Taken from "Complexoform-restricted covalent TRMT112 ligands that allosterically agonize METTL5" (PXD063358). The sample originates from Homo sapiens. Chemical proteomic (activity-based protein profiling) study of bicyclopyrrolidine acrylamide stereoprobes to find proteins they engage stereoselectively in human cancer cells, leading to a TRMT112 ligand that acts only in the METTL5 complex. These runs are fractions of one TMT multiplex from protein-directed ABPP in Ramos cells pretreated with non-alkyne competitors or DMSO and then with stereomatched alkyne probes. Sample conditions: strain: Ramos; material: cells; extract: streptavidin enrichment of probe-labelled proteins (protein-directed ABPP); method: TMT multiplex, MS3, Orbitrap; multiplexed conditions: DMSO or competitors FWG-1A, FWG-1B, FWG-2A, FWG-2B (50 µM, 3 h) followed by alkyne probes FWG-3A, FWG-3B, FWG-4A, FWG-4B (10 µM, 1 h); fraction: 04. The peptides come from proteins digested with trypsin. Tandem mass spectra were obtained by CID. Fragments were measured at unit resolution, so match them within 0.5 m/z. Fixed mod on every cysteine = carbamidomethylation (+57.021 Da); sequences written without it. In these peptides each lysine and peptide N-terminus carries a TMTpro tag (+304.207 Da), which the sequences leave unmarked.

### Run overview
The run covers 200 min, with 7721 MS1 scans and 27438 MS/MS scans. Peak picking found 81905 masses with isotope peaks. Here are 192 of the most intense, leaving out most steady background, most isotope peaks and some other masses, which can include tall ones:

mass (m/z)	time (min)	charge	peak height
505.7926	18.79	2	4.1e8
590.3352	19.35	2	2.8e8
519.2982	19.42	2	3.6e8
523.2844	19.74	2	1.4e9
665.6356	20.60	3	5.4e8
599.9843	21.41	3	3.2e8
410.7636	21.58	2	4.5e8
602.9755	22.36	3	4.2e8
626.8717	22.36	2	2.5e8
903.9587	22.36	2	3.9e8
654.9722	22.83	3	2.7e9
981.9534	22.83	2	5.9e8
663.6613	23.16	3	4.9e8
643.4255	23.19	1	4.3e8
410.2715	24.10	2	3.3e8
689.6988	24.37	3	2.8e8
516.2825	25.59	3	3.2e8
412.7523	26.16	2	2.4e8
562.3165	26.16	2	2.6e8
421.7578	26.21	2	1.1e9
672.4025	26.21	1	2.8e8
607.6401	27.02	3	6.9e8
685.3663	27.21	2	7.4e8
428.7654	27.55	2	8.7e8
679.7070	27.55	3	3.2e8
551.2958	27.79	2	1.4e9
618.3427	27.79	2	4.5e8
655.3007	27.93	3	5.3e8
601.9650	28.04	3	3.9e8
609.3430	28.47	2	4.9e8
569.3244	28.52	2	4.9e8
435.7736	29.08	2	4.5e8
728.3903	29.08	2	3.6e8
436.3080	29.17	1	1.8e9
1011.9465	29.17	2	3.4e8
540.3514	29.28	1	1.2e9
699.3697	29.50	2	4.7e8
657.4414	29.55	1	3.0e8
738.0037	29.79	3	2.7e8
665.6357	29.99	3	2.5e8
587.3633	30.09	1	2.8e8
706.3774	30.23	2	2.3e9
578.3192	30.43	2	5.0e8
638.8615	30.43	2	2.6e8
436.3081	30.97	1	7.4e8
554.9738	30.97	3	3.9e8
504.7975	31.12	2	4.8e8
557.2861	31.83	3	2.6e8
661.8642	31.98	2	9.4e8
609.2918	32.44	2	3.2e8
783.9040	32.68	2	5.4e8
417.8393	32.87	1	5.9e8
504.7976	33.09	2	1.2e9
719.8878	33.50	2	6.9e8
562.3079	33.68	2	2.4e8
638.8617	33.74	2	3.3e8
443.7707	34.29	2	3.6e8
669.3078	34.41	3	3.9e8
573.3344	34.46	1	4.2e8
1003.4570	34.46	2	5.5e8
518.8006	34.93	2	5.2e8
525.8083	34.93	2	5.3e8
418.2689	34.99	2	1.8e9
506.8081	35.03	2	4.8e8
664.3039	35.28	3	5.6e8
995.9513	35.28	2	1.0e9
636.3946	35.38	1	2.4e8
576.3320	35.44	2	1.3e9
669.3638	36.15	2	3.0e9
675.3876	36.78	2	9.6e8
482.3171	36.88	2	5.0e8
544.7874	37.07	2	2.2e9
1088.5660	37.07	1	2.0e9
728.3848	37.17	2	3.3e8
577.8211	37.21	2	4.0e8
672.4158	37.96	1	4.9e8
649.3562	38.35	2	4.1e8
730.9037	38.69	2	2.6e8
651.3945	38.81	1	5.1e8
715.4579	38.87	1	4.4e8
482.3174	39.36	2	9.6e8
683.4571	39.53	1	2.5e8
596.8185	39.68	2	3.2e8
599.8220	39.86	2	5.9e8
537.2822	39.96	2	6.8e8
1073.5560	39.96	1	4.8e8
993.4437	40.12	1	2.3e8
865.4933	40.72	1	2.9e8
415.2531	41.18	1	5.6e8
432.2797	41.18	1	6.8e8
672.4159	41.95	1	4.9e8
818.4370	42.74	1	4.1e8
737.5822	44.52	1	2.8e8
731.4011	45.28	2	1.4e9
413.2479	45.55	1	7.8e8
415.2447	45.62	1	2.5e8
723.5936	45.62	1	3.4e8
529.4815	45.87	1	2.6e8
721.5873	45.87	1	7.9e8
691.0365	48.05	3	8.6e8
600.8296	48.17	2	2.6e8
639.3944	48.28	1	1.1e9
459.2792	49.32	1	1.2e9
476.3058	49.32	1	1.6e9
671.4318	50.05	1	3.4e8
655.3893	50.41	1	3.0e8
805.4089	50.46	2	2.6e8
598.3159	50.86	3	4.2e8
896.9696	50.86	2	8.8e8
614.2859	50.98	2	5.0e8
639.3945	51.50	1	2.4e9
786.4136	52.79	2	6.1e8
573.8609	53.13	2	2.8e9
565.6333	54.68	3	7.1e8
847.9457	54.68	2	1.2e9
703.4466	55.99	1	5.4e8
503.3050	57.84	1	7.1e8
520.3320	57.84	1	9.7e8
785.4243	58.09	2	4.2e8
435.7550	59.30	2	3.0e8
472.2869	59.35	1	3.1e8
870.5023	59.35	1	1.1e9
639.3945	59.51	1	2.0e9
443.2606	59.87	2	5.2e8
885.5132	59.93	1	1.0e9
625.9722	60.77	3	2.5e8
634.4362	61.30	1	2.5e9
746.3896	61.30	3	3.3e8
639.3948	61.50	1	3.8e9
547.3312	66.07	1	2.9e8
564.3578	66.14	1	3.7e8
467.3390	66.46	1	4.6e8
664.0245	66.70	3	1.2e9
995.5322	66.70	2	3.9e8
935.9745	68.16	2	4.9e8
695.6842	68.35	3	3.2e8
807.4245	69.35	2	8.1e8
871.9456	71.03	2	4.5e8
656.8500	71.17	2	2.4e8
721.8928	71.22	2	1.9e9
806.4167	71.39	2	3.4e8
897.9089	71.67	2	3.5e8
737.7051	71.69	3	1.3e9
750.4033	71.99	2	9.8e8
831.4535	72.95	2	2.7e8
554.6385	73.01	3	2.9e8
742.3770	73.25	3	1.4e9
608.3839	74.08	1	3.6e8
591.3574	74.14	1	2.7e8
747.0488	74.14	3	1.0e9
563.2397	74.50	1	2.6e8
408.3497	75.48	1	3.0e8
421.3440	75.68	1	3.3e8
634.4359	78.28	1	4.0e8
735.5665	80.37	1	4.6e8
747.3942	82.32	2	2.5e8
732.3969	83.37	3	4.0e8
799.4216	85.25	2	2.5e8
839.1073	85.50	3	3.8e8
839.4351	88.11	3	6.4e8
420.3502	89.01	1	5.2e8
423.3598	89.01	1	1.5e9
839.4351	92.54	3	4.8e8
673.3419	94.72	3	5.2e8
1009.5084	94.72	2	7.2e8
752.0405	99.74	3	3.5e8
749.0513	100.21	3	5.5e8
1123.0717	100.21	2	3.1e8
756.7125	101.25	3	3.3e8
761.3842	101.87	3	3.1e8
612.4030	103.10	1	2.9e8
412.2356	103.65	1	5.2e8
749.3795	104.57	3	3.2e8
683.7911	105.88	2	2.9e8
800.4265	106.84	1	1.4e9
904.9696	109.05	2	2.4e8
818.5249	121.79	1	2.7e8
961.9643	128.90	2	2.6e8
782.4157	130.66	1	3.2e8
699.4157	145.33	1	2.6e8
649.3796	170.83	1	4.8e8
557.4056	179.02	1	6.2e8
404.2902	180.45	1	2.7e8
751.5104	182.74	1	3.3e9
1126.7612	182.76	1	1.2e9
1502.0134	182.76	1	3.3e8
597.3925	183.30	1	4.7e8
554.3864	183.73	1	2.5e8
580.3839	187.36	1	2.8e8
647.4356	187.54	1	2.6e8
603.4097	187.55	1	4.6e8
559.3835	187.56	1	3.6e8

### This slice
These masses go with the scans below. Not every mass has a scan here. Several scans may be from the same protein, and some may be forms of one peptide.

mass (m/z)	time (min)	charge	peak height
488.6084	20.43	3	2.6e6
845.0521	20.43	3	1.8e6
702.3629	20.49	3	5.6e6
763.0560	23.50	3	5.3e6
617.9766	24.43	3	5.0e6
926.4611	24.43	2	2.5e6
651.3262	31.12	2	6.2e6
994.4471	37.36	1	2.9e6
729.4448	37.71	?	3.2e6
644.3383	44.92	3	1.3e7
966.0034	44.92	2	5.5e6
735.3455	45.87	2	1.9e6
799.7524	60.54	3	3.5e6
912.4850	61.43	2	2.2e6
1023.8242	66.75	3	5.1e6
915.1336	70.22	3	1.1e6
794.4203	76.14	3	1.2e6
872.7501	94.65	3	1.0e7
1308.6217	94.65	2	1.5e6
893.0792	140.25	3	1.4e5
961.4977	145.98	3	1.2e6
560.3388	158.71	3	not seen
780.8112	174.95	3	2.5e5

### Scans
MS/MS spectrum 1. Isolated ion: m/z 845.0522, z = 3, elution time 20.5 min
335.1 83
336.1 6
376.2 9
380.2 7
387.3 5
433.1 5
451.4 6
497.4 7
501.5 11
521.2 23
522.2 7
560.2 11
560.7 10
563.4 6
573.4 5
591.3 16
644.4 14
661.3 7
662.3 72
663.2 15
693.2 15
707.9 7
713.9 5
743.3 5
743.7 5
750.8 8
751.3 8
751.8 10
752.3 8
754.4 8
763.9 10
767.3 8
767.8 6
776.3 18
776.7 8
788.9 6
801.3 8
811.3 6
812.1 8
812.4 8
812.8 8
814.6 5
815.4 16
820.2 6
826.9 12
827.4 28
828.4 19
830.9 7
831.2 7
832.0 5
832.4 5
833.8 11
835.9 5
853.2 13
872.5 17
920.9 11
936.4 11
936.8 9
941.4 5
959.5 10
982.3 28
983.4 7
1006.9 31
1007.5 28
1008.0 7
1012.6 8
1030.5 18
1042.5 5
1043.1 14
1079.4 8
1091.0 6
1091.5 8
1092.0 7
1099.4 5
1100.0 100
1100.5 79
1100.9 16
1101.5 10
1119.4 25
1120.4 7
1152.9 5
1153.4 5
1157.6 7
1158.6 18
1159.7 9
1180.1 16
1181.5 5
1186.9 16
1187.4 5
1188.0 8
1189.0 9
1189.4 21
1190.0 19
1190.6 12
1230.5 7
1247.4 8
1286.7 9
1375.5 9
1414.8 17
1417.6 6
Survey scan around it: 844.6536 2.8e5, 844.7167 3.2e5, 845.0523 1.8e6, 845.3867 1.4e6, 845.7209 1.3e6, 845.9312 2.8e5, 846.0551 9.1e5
Leading candidate: AGGTAPLSAQQQHECGDADCR
Probability: 0.99
Lower-ranked matches: none
Protein: F-box/LRR-repeat protein 17 (FBXL17, Q9UF56)
Fragment matches:
y_2+	335.1
b_1+	376.2
y_4+	521.2
y_4+ isotope	522.2
y_9++	560.2
a_4+	563.4
b_4-H2O+	573.4
b_4+	591.3
b_5+	662.3
b_5+ isotope	663.2
y_6+	693.2
b_12++	707.9
y_12++	752.3
b_13++	776.3
y_7+	853.2
b_7+	872.5
b_15++	920.9
y_16++	936.4
b_8+	959.5
y_8+	982.3
y_8+ isotope	983.4
b_17++	1006.9
b_9-H2O+	1012.6
b_9+	1030.5
y_20++	1079.4
b_19++	1100.0
y_9+	1119.4
y_9+ isotope	1120.4
b_10+	1158.6
b_10+ isotope	1159.7
b_20++	1180.1
y_10+	1247.4
b_11+	1286.7
y_11+	1375.5
b_12+	1414.8

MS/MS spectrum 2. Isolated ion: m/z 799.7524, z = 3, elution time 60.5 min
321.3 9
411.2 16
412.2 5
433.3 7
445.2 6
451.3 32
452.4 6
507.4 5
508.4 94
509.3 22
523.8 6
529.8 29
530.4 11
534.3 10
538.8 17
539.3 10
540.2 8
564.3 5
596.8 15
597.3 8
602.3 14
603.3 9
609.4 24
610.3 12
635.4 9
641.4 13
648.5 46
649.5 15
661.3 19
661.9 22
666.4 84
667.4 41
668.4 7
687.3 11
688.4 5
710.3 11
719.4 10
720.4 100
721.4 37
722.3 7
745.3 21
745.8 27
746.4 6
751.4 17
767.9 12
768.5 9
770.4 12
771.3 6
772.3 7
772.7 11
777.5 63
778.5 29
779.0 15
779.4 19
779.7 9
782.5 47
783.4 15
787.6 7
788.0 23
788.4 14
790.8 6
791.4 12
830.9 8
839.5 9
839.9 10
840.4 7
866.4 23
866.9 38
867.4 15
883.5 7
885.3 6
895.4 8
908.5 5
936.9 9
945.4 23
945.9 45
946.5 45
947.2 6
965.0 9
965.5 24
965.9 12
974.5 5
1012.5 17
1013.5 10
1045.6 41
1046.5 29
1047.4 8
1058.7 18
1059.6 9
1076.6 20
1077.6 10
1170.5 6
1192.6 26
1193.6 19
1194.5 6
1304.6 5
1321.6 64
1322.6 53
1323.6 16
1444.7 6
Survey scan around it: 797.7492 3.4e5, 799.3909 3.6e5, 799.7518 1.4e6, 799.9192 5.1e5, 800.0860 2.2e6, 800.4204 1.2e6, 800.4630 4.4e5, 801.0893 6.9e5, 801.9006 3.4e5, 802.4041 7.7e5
Leading candidate: GATGEPEVM(ox)EPALEGTGK
Probability: 0.99
Lower-ranked matches: none
Protein: Nucleolar protein 6 (NOL6, Q9H6R4)
Fragment matches:
b_2+	433.3
y_1+	451.3
y_1+ isotope	452.4
y_2+	508.4
y_2+ isotope	509.3
b_3+	534.3
y_8++	538.8
b_9++	596.8
y_3+	609.4
y_3+ isotope	610.3
b_10++	661.3
y_4+	666.4
y_4+ isotope	667.4
b_11++	710.3
b_5+	720.4
b_5+ isotope	721.4
b_12++	745.8
y_5-H2O+	777.5
y_12++	791.4
y_13++	839.5
b_14++	866.9
y_6+	908.5
b_16++	945.9
b_7+	946.5
b_17-H2O++	965.0
b_8+	1045.6
b_8+ isotope	1046.5
y_8-H2O+	1058.7
y_8+	1076.6
y_8+ isotope	1077.6
b_9+	1192.6
b_9+ isotope	1193.6
b_10+	1321.6
b_10+ isotope	1322.6

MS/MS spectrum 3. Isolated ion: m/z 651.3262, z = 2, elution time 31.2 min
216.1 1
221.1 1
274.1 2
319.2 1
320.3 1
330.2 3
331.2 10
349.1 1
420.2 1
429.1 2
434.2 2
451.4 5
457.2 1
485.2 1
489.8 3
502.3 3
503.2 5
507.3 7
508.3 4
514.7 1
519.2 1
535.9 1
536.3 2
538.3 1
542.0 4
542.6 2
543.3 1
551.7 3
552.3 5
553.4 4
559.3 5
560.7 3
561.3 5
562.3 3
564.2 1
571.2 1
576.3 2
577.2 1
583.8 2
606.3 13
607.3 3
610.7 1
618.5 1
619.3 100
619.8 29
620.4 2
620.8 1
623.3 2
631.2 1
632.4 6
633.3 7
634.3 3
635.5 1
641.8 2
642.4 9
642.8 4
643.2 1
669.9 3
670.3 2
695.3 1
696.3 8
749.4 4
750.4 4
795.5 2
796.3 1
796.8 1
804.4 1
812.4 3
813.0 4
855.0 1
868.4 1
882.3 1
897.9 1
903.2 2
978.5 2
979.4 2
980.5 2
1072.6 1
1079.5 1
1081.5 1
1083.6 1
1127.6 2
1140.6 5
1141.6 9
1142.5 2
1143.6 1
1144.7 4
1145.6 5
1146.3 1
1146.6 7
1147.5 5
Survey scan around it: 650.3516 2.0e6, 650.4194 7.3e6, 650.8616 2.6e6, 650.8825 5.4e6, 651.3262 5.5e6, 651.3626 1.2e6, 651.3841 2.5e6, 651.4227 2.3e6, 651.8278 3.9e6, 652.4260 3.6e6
Leading candidate: EM(ox)DVANFR
Probability: 0.55
Lower-ranked matches: other, probability 0.45
Protein: Paladin (PALD1, Q9ULE6), if the peptide is right
Fragment matches:
y_4+	507.3
y_5+	606.3
y_5+ isotope	607.3
parent-H2O++	642.4
b_3+	696.3

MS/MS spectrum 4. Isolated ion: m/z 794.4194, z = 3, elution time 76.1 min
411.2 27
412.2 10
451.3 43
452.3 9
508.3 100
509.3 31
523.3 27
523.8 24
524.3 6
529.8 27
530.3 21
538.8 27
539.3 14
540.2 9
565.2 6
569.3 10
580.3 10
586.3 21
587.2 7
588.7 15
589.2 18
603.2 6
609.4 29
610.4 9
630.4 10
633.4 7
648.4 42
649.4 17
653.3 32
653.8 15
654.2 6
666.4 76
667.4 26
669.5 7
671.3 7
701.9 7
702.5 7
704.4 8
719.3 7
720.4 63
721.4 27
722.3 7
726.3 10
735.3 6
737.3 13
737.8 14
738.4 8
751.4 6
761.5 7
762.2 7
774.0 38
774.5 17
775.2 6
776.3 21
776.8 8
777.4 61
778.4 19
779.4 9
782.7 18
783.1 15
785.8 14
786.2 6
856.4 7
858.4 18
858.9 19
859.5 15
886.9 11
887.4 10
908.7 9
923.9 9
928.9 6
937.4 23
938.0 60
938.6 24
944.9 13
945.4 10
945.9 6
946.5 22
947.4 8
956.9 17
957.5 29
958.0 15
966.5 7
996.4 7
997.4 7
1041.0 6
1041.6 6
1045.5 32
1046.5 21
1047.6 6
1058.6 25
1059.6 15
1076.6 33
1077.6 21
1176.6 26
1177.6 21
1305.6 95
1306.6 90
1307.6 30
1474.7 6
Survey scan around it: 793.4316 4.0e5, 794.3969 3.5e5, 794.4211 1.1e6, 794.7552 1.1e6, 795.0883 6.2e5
Compared with scan 2, the neutral mass is about 16.00 Da lighter. Shared peaks include scan 2's b_8+, y_1+, y_2+, y_3+, y_4+, y_6+, y_8+ and y_8++. Moved by the same mass, divided by the ion's charge: scan 2's b_9+ to 1176.6, b_9++ to 588.7, b_10+ to 1305.6, b_10++ to 653.3, b_11++ to 701.9.
Leading candidate: GATGEPEVMEPALEGTGK
Probability: 0.99
Lower-ranked matches: none
Protein: Nucleolar protein 6 (NOL6, Q9H6R4)
Fragment matches:
y_1+	451.3
y_1+ isotope	452.3
y_2+	508.3
y_2+ isotope	509.3
y_8++	538.8
b_9++	588.7
y_9++	603.2
y_3+	609.4
y_3+ isotope	610.4
y_4-H2O+	648.4
b_10++	653.3
y_4+	666.4
y_4+ isotope	667.4
b_11++	701.9
b_5+	720.4
b_5+ isotope	721.4
b_12++	737.8
y_5-H2O+	777.4
y_12++	783.1
b_14++	858.9
b_15++ or y_14-H2O++	886.9
y_6+	908.7
b_16++	937.4
b_7+	946.5
b_7+ isotope	947.4
b_8+	1045.5
b_8+ isotope	1046.5
y_8-H2O+	1058.6
y_8+	1076.6
y_8+ isotope	1077.6
b_9+	1176.6
b_9+ isotope	1177.6
b_10+	1305.6
b_10+ isotope	1306.6

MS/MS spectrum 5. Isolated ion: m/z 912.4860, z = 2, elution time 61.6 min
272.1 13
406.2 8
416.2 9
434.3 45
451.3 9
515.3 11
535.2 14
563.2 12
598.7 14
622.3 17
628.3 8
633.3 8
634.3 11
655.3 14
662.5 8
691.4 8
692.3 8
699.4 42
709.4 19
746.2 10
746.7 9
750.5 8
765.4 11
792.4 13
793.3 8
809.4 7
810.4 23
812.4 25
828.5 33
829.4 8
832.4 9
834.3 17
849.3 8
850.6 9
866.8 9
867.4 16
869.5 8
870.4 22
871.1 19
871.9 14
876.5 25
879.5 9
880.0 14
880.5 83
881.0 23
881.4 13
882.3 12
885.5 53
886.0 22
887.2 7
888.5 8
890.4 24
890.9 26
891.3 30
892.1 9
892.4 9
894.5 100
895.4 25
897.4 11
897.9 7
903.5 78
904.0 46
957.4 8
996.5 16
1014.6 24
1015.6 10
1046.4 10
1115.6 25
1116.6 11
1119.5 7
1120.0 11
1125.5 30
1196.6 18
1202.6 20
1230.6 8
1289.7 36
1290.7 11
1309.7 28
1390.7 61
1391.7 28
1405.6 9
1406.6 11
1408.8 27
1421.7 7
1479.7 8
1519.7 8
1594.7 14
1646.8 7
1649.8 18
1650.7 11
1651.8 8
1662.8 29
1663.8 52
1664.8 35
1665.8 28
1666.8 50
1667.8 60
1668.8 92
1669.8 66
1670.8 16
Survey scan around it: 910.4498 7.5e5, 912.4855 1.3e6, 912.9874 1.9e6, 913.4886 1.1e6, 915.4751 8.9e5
Leading candidate: ETSSTGEEALVAAVR
Probability: 0.99
Lower-ranked matches: none
Protein: Nucleolar protein 6 (NOL6, Q9H6R4)
Fragment matches:
a_1+	406.2
y_4+	416.2
b_1+	434.3
y_5+	515.3
b_2+	535.2
b_3+	622.3
y_6+	628.3
b_4-H2O+	691.4
y_7+	699.4
b_4+	709.4
b_5-H2O+	792.4
b_5-H2O+ isotope	793.3
b_5+	810.4
y_8+	828.5
y_8+ isotope	829.4
b_6-H2O+	849.3
b_6+	867.4
parent-H2O++	903.5
y_9+	957.4
b_7+	996.5
y_10+	1014.6
y_10+ isotope	1015.6
y_11+	1115.6
y_11+ isotope	1116.6
b_8+	1125.5
b_9+	1196.6
y_12+	1202.6
y_13+	1289.7
y_13+ isotope	1290.7
b_10+	1309.7
y_14+	1390.7
y_14+ isotope	1391.7
b_11+	1408.8
b_12+	1479.7
b_14+	1649.8
b_14+ isotope	1650.7

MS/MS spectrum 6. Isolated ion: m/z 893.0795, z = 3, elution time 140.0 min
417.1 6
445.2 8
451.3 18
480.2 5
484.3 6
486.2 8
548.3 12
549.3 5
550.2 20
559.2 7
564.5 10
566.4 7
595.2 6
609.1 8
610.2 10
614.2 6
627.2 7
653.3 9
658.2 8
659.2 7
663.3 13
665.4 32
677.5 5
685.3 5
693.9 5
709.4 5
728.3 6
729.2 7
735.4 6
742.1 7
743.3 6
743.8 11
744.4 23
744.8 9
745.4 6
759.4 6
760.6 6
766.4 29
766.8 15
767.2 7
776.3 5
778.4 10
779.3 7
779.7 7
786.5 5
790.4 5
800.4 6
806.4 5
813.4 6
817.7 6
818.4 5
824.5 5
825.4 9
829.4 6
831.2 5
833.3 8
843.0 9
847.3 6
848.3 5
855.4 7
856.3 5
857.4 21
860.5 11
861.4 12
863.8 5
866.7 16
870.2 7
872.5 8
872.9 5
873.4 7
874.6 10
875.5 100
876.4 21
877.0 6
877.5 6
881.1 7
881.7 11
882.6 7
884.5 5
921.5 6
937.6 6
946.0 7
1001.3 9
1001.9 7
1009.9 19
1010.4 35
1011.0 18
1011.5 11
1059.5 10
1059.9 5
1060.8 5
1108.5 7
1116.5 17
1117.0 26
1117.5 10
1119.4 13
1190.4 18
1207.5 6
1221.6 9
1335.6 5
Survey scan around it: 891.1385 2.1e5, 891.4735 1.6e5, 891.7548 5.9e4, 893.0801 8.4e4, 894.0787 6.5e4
Leading candidate: not identified

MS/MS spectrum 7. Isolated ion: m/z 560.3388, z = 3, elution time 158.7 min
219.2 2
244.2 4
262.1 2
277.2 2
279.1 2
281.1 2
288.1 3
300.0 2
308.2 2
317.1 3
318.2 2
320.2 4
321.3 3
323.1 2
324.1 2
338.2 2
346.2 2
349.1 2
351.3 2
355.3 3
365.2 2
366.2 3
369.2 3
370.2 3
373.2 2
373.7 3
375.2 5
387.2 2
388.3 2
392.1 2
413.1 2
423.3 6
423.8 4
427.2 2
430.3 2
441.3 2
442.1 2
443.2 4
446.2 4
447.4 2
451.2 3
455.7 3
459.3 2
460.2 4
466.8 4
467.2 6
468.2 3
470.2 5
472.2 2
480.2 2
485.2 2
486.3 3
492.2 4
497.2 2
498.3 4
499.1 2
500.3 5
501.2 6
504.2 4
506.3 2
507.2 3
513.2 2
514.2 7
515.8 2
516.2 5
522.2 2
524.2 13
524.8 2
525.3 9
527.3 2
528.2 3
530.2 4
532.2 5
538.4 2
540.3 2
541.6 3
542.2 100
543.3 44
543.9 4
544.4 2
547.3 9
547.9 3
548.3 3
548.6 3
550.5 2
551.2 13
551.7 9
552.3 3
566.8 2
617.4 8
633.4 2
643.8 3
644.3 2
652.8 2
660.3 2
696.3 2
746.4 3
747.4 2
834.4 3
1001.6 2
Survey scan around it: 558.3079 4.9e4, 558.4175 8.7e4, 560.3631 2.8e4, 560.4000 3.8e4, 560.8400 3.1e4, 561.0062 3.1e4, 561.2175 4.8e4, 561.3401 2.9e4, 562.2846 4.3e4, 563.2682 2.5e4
Leading candidate: ISQIVSSITASLR
Probability: 0.90
Lower-ranked matches: none
Protein: Tubulin alpha-1B chain (TUBA1B, P68363) (or a close relative)
Fragment matches:
y_2+	288.1
y_3+	375.2
y_4+	446.2
y_10++	524.2
y_5+	547.3
b_3+	633.4
y_6+	660.3
b_4+	746.4
y_8+	834.4

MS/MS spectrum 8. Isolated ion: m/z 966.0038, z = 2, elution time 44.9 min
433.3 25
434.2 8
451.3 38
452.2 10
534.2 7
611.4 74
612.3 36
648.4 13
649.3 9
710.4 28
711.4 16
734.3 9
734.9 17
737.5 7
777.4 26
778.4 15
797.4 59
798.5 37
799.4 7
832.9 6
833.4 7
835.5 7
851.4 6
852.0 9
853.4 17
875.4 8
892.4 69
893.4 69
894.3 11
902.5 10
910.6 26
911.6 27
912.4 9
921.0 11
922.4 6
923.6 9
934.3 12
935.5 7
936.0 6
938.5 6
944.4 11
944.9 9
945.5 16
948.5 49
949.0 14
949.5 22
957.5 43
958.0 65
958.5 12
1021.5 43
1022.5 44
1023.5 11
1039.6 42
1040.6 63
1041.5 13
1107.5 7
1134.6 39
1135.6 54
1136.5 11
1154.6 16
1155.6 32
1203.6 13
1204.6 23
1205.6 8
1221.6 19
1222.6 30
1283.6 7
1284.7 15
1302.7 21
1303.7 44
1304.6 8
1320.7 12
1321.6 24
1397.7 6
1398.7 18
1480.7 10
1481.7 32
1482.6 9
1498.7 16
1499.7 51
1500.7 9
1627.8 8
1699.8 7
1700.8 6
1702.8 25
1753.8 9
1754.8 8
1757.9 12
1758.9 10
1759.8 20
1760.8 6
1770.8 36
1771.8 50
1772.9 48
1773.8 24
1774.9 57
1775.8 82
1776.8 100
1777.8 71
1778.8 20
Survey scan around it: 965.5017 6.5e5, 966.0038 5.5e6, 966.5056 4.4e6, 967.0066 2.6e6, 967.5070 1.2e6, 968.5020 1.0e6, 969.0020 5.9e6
Leading candidate: QTNEDELSVCK
Probability: 0.99
Lower-ranked matches: none
Protein: Rho guanine nucleotide exchange factor 6 (ARHGEF6, Q15052)
Fragment matches:
b_1+	433.3
b_1+ isotope	434.2
y_1+	451.3
y_1+ isotope	452.2
b_2+	534.2
y_2+	611.4
y_2+ isotope	612.3
b_3+	648.4
y_3+	710.4
y_3+ isotope	711.4
b_4+	777.4
b_4+ isotope	778.4
y_4+	797.4
y_4+ isotope	798.5
b_5-NH3+	875.4
b_5+	892.4
y_5+	910.6
parent-H2O++	957.5
parent-NH3++	958.0
b_6+	1021.5
y_6+	1039.6
b_7+	1134.6
y_7+	1154.6
b_8-H2O+	1203.6
b_8-NH3+	1204.6
b_8-NH3+ isotope	1205.6
b_8+	1221.6
y_8+	1283.6
b_9-H2O+	1302.7
b_9-NH3+	1303.7
b_9-NH3+ isotope	1304.6
b_9+	1320.7
y_9+	1397.7
b_10+	1480.7
y_10+	1498.7

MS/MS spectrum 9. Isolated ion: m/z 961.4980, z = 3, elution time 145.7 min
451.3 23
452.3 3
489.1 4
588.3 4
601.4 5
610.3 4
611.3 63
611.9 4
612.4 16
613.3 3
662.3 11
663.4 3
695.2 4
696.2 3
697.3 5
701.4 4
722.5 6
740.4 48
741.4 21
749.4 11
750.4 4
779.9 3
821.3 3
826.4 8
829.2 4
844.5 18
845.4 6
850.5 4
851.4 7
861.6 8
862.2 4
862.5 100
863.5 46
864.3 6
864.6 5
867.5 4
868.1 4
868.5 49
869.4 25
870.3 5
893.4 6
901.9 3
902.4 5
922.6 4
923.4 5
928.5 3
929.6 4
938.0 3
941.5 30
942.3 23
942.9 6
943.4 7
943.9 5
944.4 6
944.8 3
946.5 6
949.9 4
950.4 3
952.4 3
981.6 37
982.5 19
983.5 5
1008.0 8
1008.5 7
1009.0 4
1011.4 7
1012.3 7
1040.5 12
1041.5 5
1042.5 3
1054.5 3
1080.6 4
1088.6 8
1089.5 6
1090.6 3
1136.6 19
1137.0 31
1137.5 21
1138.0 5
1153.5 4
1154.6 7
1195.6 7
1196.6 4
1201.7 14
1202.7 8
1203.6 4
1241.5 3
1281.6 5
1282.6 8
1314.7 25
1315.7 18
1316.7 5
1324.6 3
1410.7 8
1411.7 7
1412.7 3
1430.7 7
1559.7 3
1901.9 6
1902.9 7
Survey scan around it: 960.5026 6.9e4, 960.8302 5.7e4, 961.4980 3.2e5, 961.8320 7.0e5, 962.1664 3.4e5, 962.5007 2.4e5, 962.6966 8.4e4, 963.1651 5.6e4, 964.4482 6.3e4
Leading candidate: EDLSLPELLDEEDVLQECK
Probability: 0.99
Lower-ranked matches: none
Protein: Serine/threonine-protein phosphatase 6 regulatory subunit 1 (PPP6R1, Q9UPN7)
Fragment matches:
y_1+	451.3
y_1+ isotope	452.3
y_2+	611.3
b_3+	662.3
b_3+ isotope	663.4
y_3-H2O+	722.5
y_3+	740.4
y_3+ isotope	741.4
b_4+	749.4
b_4+ isotope	750.4
b_11++	779.9
b_5-H2O+ or b_12++	844.5
y_4-H2O+	850.5
y_4-NH3+	851.4
b_5+	862.5
b_5+ isotope	863.5
y_4+	868.5
y_4+ isotope	869.4
b_6-H2O+	941.5
y_5+	981.6
y_5+ isotope	982.5
b_15++	1008.0
y_6+	1080.6
b_7+	1088.6
b_7+ isotope	1089.5
b_17++	1137.0
y_7+	1195.6
y_7+ isotope	1196.6
b_8+	1201.7
b_8+ isotope	1202.7
b_9+	1314.7
b_9+ isotope	1315.7
y_8+	1324.6

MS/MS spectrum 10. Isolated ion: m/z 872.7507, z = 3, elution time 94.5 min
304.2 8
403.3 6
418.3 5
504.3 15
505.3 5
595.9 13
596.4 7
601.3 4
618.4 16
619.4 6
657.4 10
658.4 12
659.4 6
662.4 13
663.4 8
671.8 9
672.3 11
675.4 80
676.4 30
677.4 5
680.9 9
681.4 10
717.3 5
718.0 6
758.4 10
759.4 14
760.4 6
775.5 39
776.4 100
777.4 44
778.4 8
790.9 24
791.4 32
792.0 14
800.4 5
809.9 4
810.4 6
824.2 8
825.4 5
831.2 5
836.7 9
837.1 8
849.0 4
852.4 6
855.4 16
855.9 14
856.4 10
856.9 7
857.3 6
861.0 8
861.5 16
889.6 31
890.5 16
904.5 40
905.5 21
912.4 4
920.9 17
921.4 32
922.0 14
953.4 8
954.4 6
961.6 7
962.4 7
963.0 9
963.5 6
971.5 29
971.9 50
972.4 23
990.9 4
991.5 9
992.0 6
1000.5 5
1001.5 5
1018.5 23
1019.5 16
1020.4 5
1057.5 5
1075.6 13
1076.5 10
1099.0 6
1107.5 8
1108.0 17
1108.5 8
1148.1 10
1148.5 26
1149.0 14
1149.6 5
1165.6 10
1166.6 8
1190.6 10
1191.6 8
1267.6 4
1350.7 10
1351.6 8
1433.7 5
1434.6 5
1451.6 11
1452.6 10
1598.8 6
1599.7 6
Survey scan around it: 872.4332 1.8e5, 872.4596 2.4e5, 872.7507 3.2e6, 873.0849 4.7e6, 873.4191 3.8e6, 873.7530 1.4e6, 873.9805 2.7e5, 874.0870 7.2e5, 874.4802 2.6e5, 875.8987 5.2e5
Leading candidate: LDEIEGNDCTFEITGNTVER
Probability: 0.99
Lower-ranked matches: none
Protein: Rho guanine nucleotide exchange factor 6 (ARHGEF6, Q15052)
Fragment matches:
y_2+	304.2
y_3+	403.3
b_1+	418.3
y_4+	504.3
b_8++	595.9
y_5-NH3+	601.3
y_5+	618.4
y_5+ isotope	619.4
y_6-H2O+	657.4
y_6-NH3+	658.4
y_6-NH3+ isotope	659.4
b_3+	662.4
y_6+	675.4
y_6+ isotope	676.4
b_10-H2O++	717.3
y_7-H2O+	758.4
y_7-NH3+	759.4
y_7-NH3+ isotope	760.4
b_4+	775.5
y_7+	776.4
y_7+ isotope	777.4
b_11-H2O++	790.9
y_8+	889.6
y_8+ isotope	890.5
b_5+	904.5
b_5+ isotope	905.5
b_13++	920.9
b_6+	961.6
b_14-H2O++	962.4
b_14++	971.9
y_9+	1018.5
y_9+ isotope	1019.5
b_7+	1075.6
b_7+ isotope	1076.5
b_17++	1108.0
b_18-H2O++	1148.1
y_10+	1165.6
y_10+ isotope	1166.6
b_8+	1190.6
b_8+ isotope	1191.6
b_9+	1350.7
b_9+ isotope	1351.6
b_10-H2O+	1433.7
b_10+	1451.6
b_10+ isotope	1452.6
b_11+	1598.8
b_11+ isotope	1599.7

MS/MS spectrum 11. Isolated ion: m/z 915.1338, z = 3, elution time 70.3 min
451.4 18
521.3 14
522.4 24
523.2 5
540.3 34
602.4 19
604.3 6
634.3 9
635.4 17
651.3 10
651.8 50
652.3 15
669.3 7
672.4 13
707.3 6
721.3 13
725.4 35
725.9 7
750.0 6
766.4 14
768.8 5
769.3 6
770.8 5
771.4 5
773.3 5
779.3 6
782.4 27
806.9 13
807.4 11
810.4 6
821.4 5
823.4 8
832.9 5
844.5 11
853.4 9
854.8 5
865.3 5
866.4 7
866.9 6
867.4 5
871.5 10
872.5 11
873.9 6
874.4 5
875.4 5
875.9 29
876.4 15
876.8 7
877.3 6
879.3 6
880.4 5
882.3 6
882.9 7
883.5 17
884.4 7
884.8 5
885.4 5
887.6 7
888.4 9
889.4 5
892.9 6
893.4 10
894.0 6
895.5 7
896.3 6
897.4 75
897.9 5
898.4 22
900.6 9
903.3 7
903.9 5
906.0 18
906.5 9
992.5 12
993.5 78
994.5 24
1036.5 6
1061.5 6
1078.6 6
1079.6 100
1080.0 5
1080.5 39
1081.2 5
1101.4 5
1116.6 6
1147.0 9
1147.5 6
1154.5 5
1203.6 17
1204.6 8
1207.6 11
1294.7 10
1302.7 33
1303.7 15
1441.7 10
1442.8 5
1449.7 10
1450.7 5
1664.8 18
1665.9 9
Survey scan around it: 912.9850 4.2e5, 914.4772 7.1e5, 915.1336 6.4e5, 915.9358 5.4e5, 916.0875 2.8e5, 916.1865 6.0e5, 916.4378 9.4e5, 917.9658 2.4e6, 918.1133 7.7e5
Leading candidate: EASDTGQPIVFSQPESDEAK
Probability: 0.99
Lower-ranked matches: none
Protein: Iron-sulfur cluster transfer protein NUBPL (NUBPL, Q8TB37)
Fragment matches:
y_1+	451.4
y_2+	522.4
y_2+ isotope	523.2
y_7++	540.3
b_9++	602.4
y_8++	604.3
y_3-NH3+	634.3
y_3+	651.3
b_10++	651.8
b_4+	707.3
y_10++	721.3
b_11++	725.4
y_4+	766.4
b_12++	768.8
y_11++	770.8
b_13++	832.9
y_5+	853.4
b_14-H2O++	872.5
y_13++	875.9
b_7+	993.5
b_7+ isotope	994.5
y_7-H2O+	1061.5
y_7+	1079.6
b_9+	1203.6
b_9+ isotope	1204.6
y_8+	1207.6
y_9+	1294.7
b_10+	1302.7
b_10+ isotope	1303.7
y_10+	1441.7
y_10+ isotope	1442.8
b_11+	1449.7
b_11+ isotope	1450.7
b_13+	1664.8
b_13+ isotope	1665.9

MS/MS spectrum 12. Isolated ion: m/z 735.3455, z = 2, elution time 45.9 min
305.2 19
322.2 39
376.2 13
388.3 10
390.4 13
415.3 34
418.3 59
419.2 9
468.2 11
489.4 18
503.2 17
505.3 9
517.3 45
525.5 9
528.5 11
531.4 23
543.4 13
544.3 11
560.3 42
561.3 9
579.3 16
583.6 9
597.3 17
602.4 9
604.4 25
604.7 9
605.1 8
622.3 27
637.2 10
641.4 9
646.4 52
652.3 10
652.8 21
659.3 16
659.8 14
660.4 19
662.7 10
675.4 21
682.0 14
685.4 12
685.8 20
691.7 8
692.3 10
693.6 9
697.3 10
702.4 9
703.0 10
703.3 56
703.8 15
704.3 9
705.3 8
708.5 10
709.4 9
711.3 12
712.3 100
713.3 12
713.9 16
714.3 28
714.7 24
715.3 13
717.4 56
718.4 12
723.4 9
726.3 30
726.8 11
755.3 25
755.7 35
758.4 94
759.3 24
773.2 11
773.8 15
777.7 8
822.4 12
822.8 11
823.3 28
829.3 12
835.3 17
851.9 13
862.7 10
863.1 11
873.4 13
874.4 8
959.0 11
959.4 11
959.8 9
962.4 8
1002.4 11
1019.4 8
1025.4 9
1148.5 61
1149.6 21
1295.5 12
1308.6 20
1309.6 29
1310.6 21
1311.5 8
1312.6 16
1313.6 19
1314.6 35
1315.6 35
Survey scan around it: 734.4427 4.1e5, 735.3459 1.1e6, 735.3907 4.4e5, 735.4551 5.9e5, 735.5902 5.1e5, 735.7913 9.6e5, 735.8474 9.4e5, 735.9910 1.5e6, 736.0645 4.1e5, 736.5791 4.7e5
Leading candidate: YEDYSGEFR
Probability: 0.99
Lower-ranked matches: none
Protein: Dedicator of cytokinesis protein 9 (DOCK9, Q9BZ29)
Fragment matches:
y_2-NH3+	305.2
y_2+	322.2
b_1+	468.2
b_2-H2O+	579.3
b_2+	597.3
b_3+	712.3
b_3+ isotope	713.3
parent-H2O++	726.3
y_6+	758.4
y_6+ isotope	759.3
y_7+	873.4
y_7+ isotope	874.4
b_5+	962.4
y_8+	1002.4
b_6+	1019.4
b_7+	1148.5
b_7+ isotope	1149.6
b_8+	1295.5

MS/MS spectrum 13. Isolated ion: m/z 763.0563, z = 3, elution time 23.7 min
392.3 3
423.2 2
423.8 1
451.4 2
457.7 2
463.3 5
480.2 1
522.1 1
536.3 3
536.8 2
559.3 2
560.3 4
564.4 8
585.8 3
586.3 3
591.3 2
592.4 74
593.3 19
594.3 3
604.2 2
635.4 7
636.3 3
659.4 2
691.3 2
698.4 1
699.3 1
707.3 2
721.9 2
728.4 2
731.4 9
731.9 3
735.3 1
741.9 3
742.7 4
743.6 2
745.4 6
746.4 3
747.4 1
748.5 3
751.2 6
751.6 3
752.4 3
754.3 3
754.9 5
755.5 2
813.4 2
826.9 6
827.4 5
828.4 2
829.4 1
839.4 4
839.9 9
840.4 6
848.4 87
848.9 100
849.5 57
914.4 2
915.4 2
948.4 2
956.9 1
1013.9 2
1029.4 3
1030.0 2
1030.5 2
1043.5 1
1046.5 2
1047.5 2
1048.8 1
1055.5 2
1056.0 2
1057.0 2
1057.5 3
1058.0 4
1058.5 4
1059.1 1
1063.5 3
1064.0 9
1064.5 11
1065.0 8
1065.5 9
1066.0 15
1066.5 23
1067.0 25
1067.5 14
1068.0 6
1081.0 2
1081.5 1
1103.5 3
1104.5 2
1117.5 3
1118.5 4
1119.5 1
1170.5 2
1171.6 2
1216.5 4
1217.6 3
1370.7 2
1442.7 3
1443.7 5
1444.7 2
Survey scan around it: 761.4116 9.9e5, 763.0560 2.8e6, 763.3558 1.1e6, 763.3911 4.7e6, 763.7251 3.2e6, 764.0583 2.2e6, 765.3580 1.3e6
Leading candidate: SAEPRPELGPGQETGTNSR
Probability: 0.99
Lower-ranked matches: none
Protein: Microtubule cross-linking factor 1 (MTCL1, Q9Y4B5)
Fragment matches:
b_1+	392.3
b_2+	463.3
a_3+	564.4
b_3+	592.4
b_3+ isotope	593.3
y_6+	635.4
y_6+ isotope	636.3
y_16-H2O++ or y_16-NH3++	839.9
y_16++	848.9
y_10+	1046.5
y_10+ isotope	1047.5
y_11+	1103.5
y_11+ isotope	1104.5
y_12+	1216.5
y_12+ isotope	1217.6
y_14+	1442.7

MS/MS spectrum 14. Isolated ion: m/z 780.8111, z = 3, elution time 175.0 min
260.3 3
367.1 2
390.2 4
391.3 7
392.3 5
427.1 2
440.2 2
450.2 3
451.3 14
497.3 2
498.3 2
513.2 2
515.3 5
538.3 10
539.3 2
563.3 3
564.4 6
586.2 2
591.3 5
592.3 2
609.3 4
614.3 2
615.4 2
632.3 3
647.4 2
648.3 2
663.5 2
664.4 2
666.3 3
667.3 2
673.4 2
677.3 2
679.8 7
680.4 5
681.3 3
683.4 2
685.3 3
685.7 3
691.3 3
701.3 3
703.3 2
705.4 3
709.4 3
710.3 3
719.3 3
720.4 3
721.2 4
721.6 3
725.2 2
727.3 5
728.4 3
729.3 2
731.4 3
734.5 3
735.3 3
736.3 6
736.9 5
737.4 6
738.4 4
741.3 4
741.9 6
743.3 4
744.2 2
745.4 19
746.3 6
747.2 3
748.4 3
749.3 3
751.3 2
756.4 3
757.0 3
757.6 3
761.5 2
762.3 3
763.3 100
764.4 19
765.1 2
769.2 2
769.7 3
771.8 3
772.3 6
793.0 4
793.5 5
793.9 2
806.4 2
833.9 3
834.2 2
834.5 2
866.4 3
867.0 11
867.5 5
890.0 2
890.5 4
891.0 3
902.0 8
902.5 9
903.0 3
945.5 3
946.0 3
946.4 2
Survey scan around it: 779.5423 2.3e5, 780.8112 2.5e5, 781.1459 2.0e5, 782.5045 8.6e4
Leading candidate: unknown

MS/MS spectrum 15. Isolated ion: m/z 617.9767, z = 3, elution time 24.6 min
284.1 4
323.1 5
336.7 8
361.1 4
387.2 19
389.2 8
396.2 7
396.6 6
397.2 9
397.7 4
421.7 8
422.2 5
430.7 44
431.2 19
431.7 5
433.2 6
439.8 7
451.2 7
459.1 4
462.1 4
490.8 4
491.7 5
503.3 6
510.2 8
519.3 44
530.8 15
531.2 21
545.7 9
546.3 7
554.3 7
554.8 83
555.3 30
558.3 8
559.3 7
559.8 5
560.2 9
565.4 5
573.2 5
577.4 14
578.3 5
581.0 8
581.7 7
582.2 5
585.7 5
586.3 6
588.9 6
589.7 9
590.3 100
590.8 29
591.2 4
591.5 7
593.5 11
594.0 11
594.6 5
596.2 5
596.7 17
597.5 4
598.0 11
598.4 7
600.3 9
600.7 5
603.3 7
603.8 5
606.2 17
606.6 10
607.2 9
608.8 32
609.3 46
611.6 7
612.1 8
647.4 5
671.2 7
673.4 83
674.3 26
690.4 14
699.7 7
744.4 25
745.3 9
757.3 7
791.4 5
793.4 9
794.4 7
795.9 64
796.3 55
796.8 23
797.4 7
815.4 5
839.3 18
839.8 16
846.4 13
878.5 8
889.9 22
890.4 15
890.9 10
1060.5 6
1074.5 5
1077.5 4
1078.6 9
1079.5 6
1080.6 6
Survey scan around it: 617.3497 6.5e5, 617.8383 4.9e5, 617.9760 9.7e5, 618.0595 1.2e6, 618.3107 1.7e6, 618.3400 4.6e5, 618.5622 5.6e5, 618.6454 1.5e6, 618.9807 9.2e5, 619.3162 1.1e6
Leading candidate: VDQM(ox)EGGAAGPSASVR
Probability: 0.90
Lower-ranked matches: none
Protein: SUN domain-containing protein 1 (SUN1, O94901)
Fragment matches:
y_5+ or b_2+	519.3
b_8-H2O++	545.7
b_8++	554.8
b_9++	590.3
y_6-H2O+	598.4
b_3+	647.4
y_7+	673.4
y_7+ isotope	674.3
y_8+	744.4
y_8+ isotope	745.3
y_9+	815.4
b_15++	839.3

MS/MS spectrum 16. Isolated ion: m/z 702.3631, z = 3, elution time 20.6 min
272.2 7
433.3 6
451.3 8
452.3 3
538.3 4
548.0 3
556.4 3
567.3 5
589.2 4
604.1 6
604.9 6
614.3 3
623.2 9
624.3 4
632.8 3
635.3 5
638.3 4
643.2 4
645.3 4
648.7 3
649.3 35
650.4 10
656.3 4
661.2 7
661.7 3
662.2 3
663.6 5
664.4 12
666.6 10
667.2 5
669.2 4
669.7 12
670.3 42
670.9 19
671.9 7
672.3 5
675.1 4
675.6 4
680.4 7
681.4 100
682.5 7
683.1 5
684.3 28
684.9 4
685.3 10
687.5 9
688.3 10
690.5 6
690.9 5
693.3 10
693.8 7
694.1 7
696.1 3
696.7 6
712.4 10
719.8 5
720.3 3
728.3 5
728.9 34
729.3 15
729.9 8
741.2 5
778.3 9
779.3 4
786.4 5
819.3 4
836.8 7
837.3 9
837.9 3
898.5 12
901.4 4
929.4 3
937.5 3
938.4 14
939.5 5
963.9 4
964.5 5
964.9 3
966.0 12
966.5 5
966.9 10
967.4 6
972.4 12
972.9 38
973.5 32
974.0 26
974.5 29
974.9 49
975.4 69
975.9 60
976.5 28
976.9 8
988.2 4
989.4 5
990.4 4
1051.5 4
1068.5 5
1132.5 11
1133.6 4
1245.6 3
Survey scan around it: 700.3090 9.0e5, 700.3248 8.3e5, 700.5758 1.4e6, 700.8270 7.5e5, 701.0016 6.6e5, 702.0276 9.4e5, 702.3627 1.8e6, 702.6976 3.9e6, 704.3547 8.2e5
Leading candidate: QTDECIRGESSSK
Probability: 0.90
Lower-ranked matches: none
Protein: Rho guanine nucleotide exchange factor 6 (ARHGEF6, Q15052)
Fragment matches:
y_1+	451.3
y_1+ isotope	452.3
y_2+	538.3
b_3+	649.3
b_3+ isotope	650.4
y_9++	664.4
b_9-H2O++	688.3
y_4+	712.4
y_10++	728.9
b_4+	778.3
b_4+ isotope	779.3
y_11++	786.4
y_12++	837.3
y_6+	898.5
b_5+	938.4
b_5+ isotope	939.5
b_6+	1051.5

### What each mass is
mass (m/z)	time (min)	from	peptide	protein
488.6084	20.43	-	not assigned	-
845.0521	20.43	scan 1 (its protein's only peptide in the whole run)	AGGTAPLSAQQQHECGDADCR	FBXL17 (rests on one peptide)
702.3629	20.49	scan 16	QTDECIRGESSSK	ARHGEF6
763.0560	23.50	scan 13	SAEPRPELGPGQETGTNSR	MTCL1
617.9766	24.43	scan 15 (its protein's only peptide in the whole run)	VDQM(ox)EGGAAGPSASVR	SUN1 (rests on one peptide)
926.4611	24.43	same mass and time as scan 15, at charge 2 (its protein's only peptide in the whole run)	VDQM(ox)EGGAAGPSASVR	SUN1 (rests on one peptide)
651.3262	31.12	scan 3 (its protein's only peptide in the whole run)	EM(ox)DVANFR (uncertain)	PALD1, if the peptide is right (rests on one peptide)
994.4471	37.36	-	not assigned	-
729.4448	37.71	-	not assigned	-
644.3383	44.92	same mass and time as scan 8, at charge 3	QTNEDELSVCK	ARHGEF6
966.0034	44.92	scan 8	QTNEDELSVCK	ARHGEF6
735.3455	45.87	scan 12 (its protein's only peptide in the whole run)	YEDYSGEFR	DOCK9 (rests on one peptide)
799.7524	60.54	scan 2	GATGEPEVM(ox)EPALEGTGK	NOL6
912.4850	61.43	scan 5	ETSSTGEEALVAAVR	NOL6
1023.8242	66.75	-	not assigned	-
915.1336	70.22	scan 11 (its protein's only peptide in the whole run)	EASDTGQPIVFSQPESDEAK	NUBPL (rests on one peptide)
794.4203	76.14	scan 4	GATGEPEVMEPALEGTGK	NOL6
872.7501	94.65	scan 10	LDEIEGNDCTFEITGNTVER	ARHGEF6
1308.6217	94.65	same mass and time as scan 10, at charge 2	LDEIEGNDCTFEITGNTVER	ARHGEF6
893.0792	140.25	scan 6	not assigned	-
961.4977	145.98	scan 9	EDLSLPELLDEEDVLQECK	PPP6R1
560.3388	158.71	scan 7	ISQIVSSITASLR	TUBA1B (or a close relative)
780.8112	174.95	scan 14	not assigned	-

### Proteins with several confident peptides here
- Scans 2, 4 and 5: 2 peptides of Nucleolar protein 6 (NOL6, Q9H6R4). These scans cover residues 12-29 and 650-664 of its 1146 residues.
- Scans 8, 10 and 16: 3 peptides of Rho guanine nucleotide exchange factor 6 (ARHGEF6, Q15052). These scans cover residues 173-183, 506-525 and 759-771 of its 776 residues.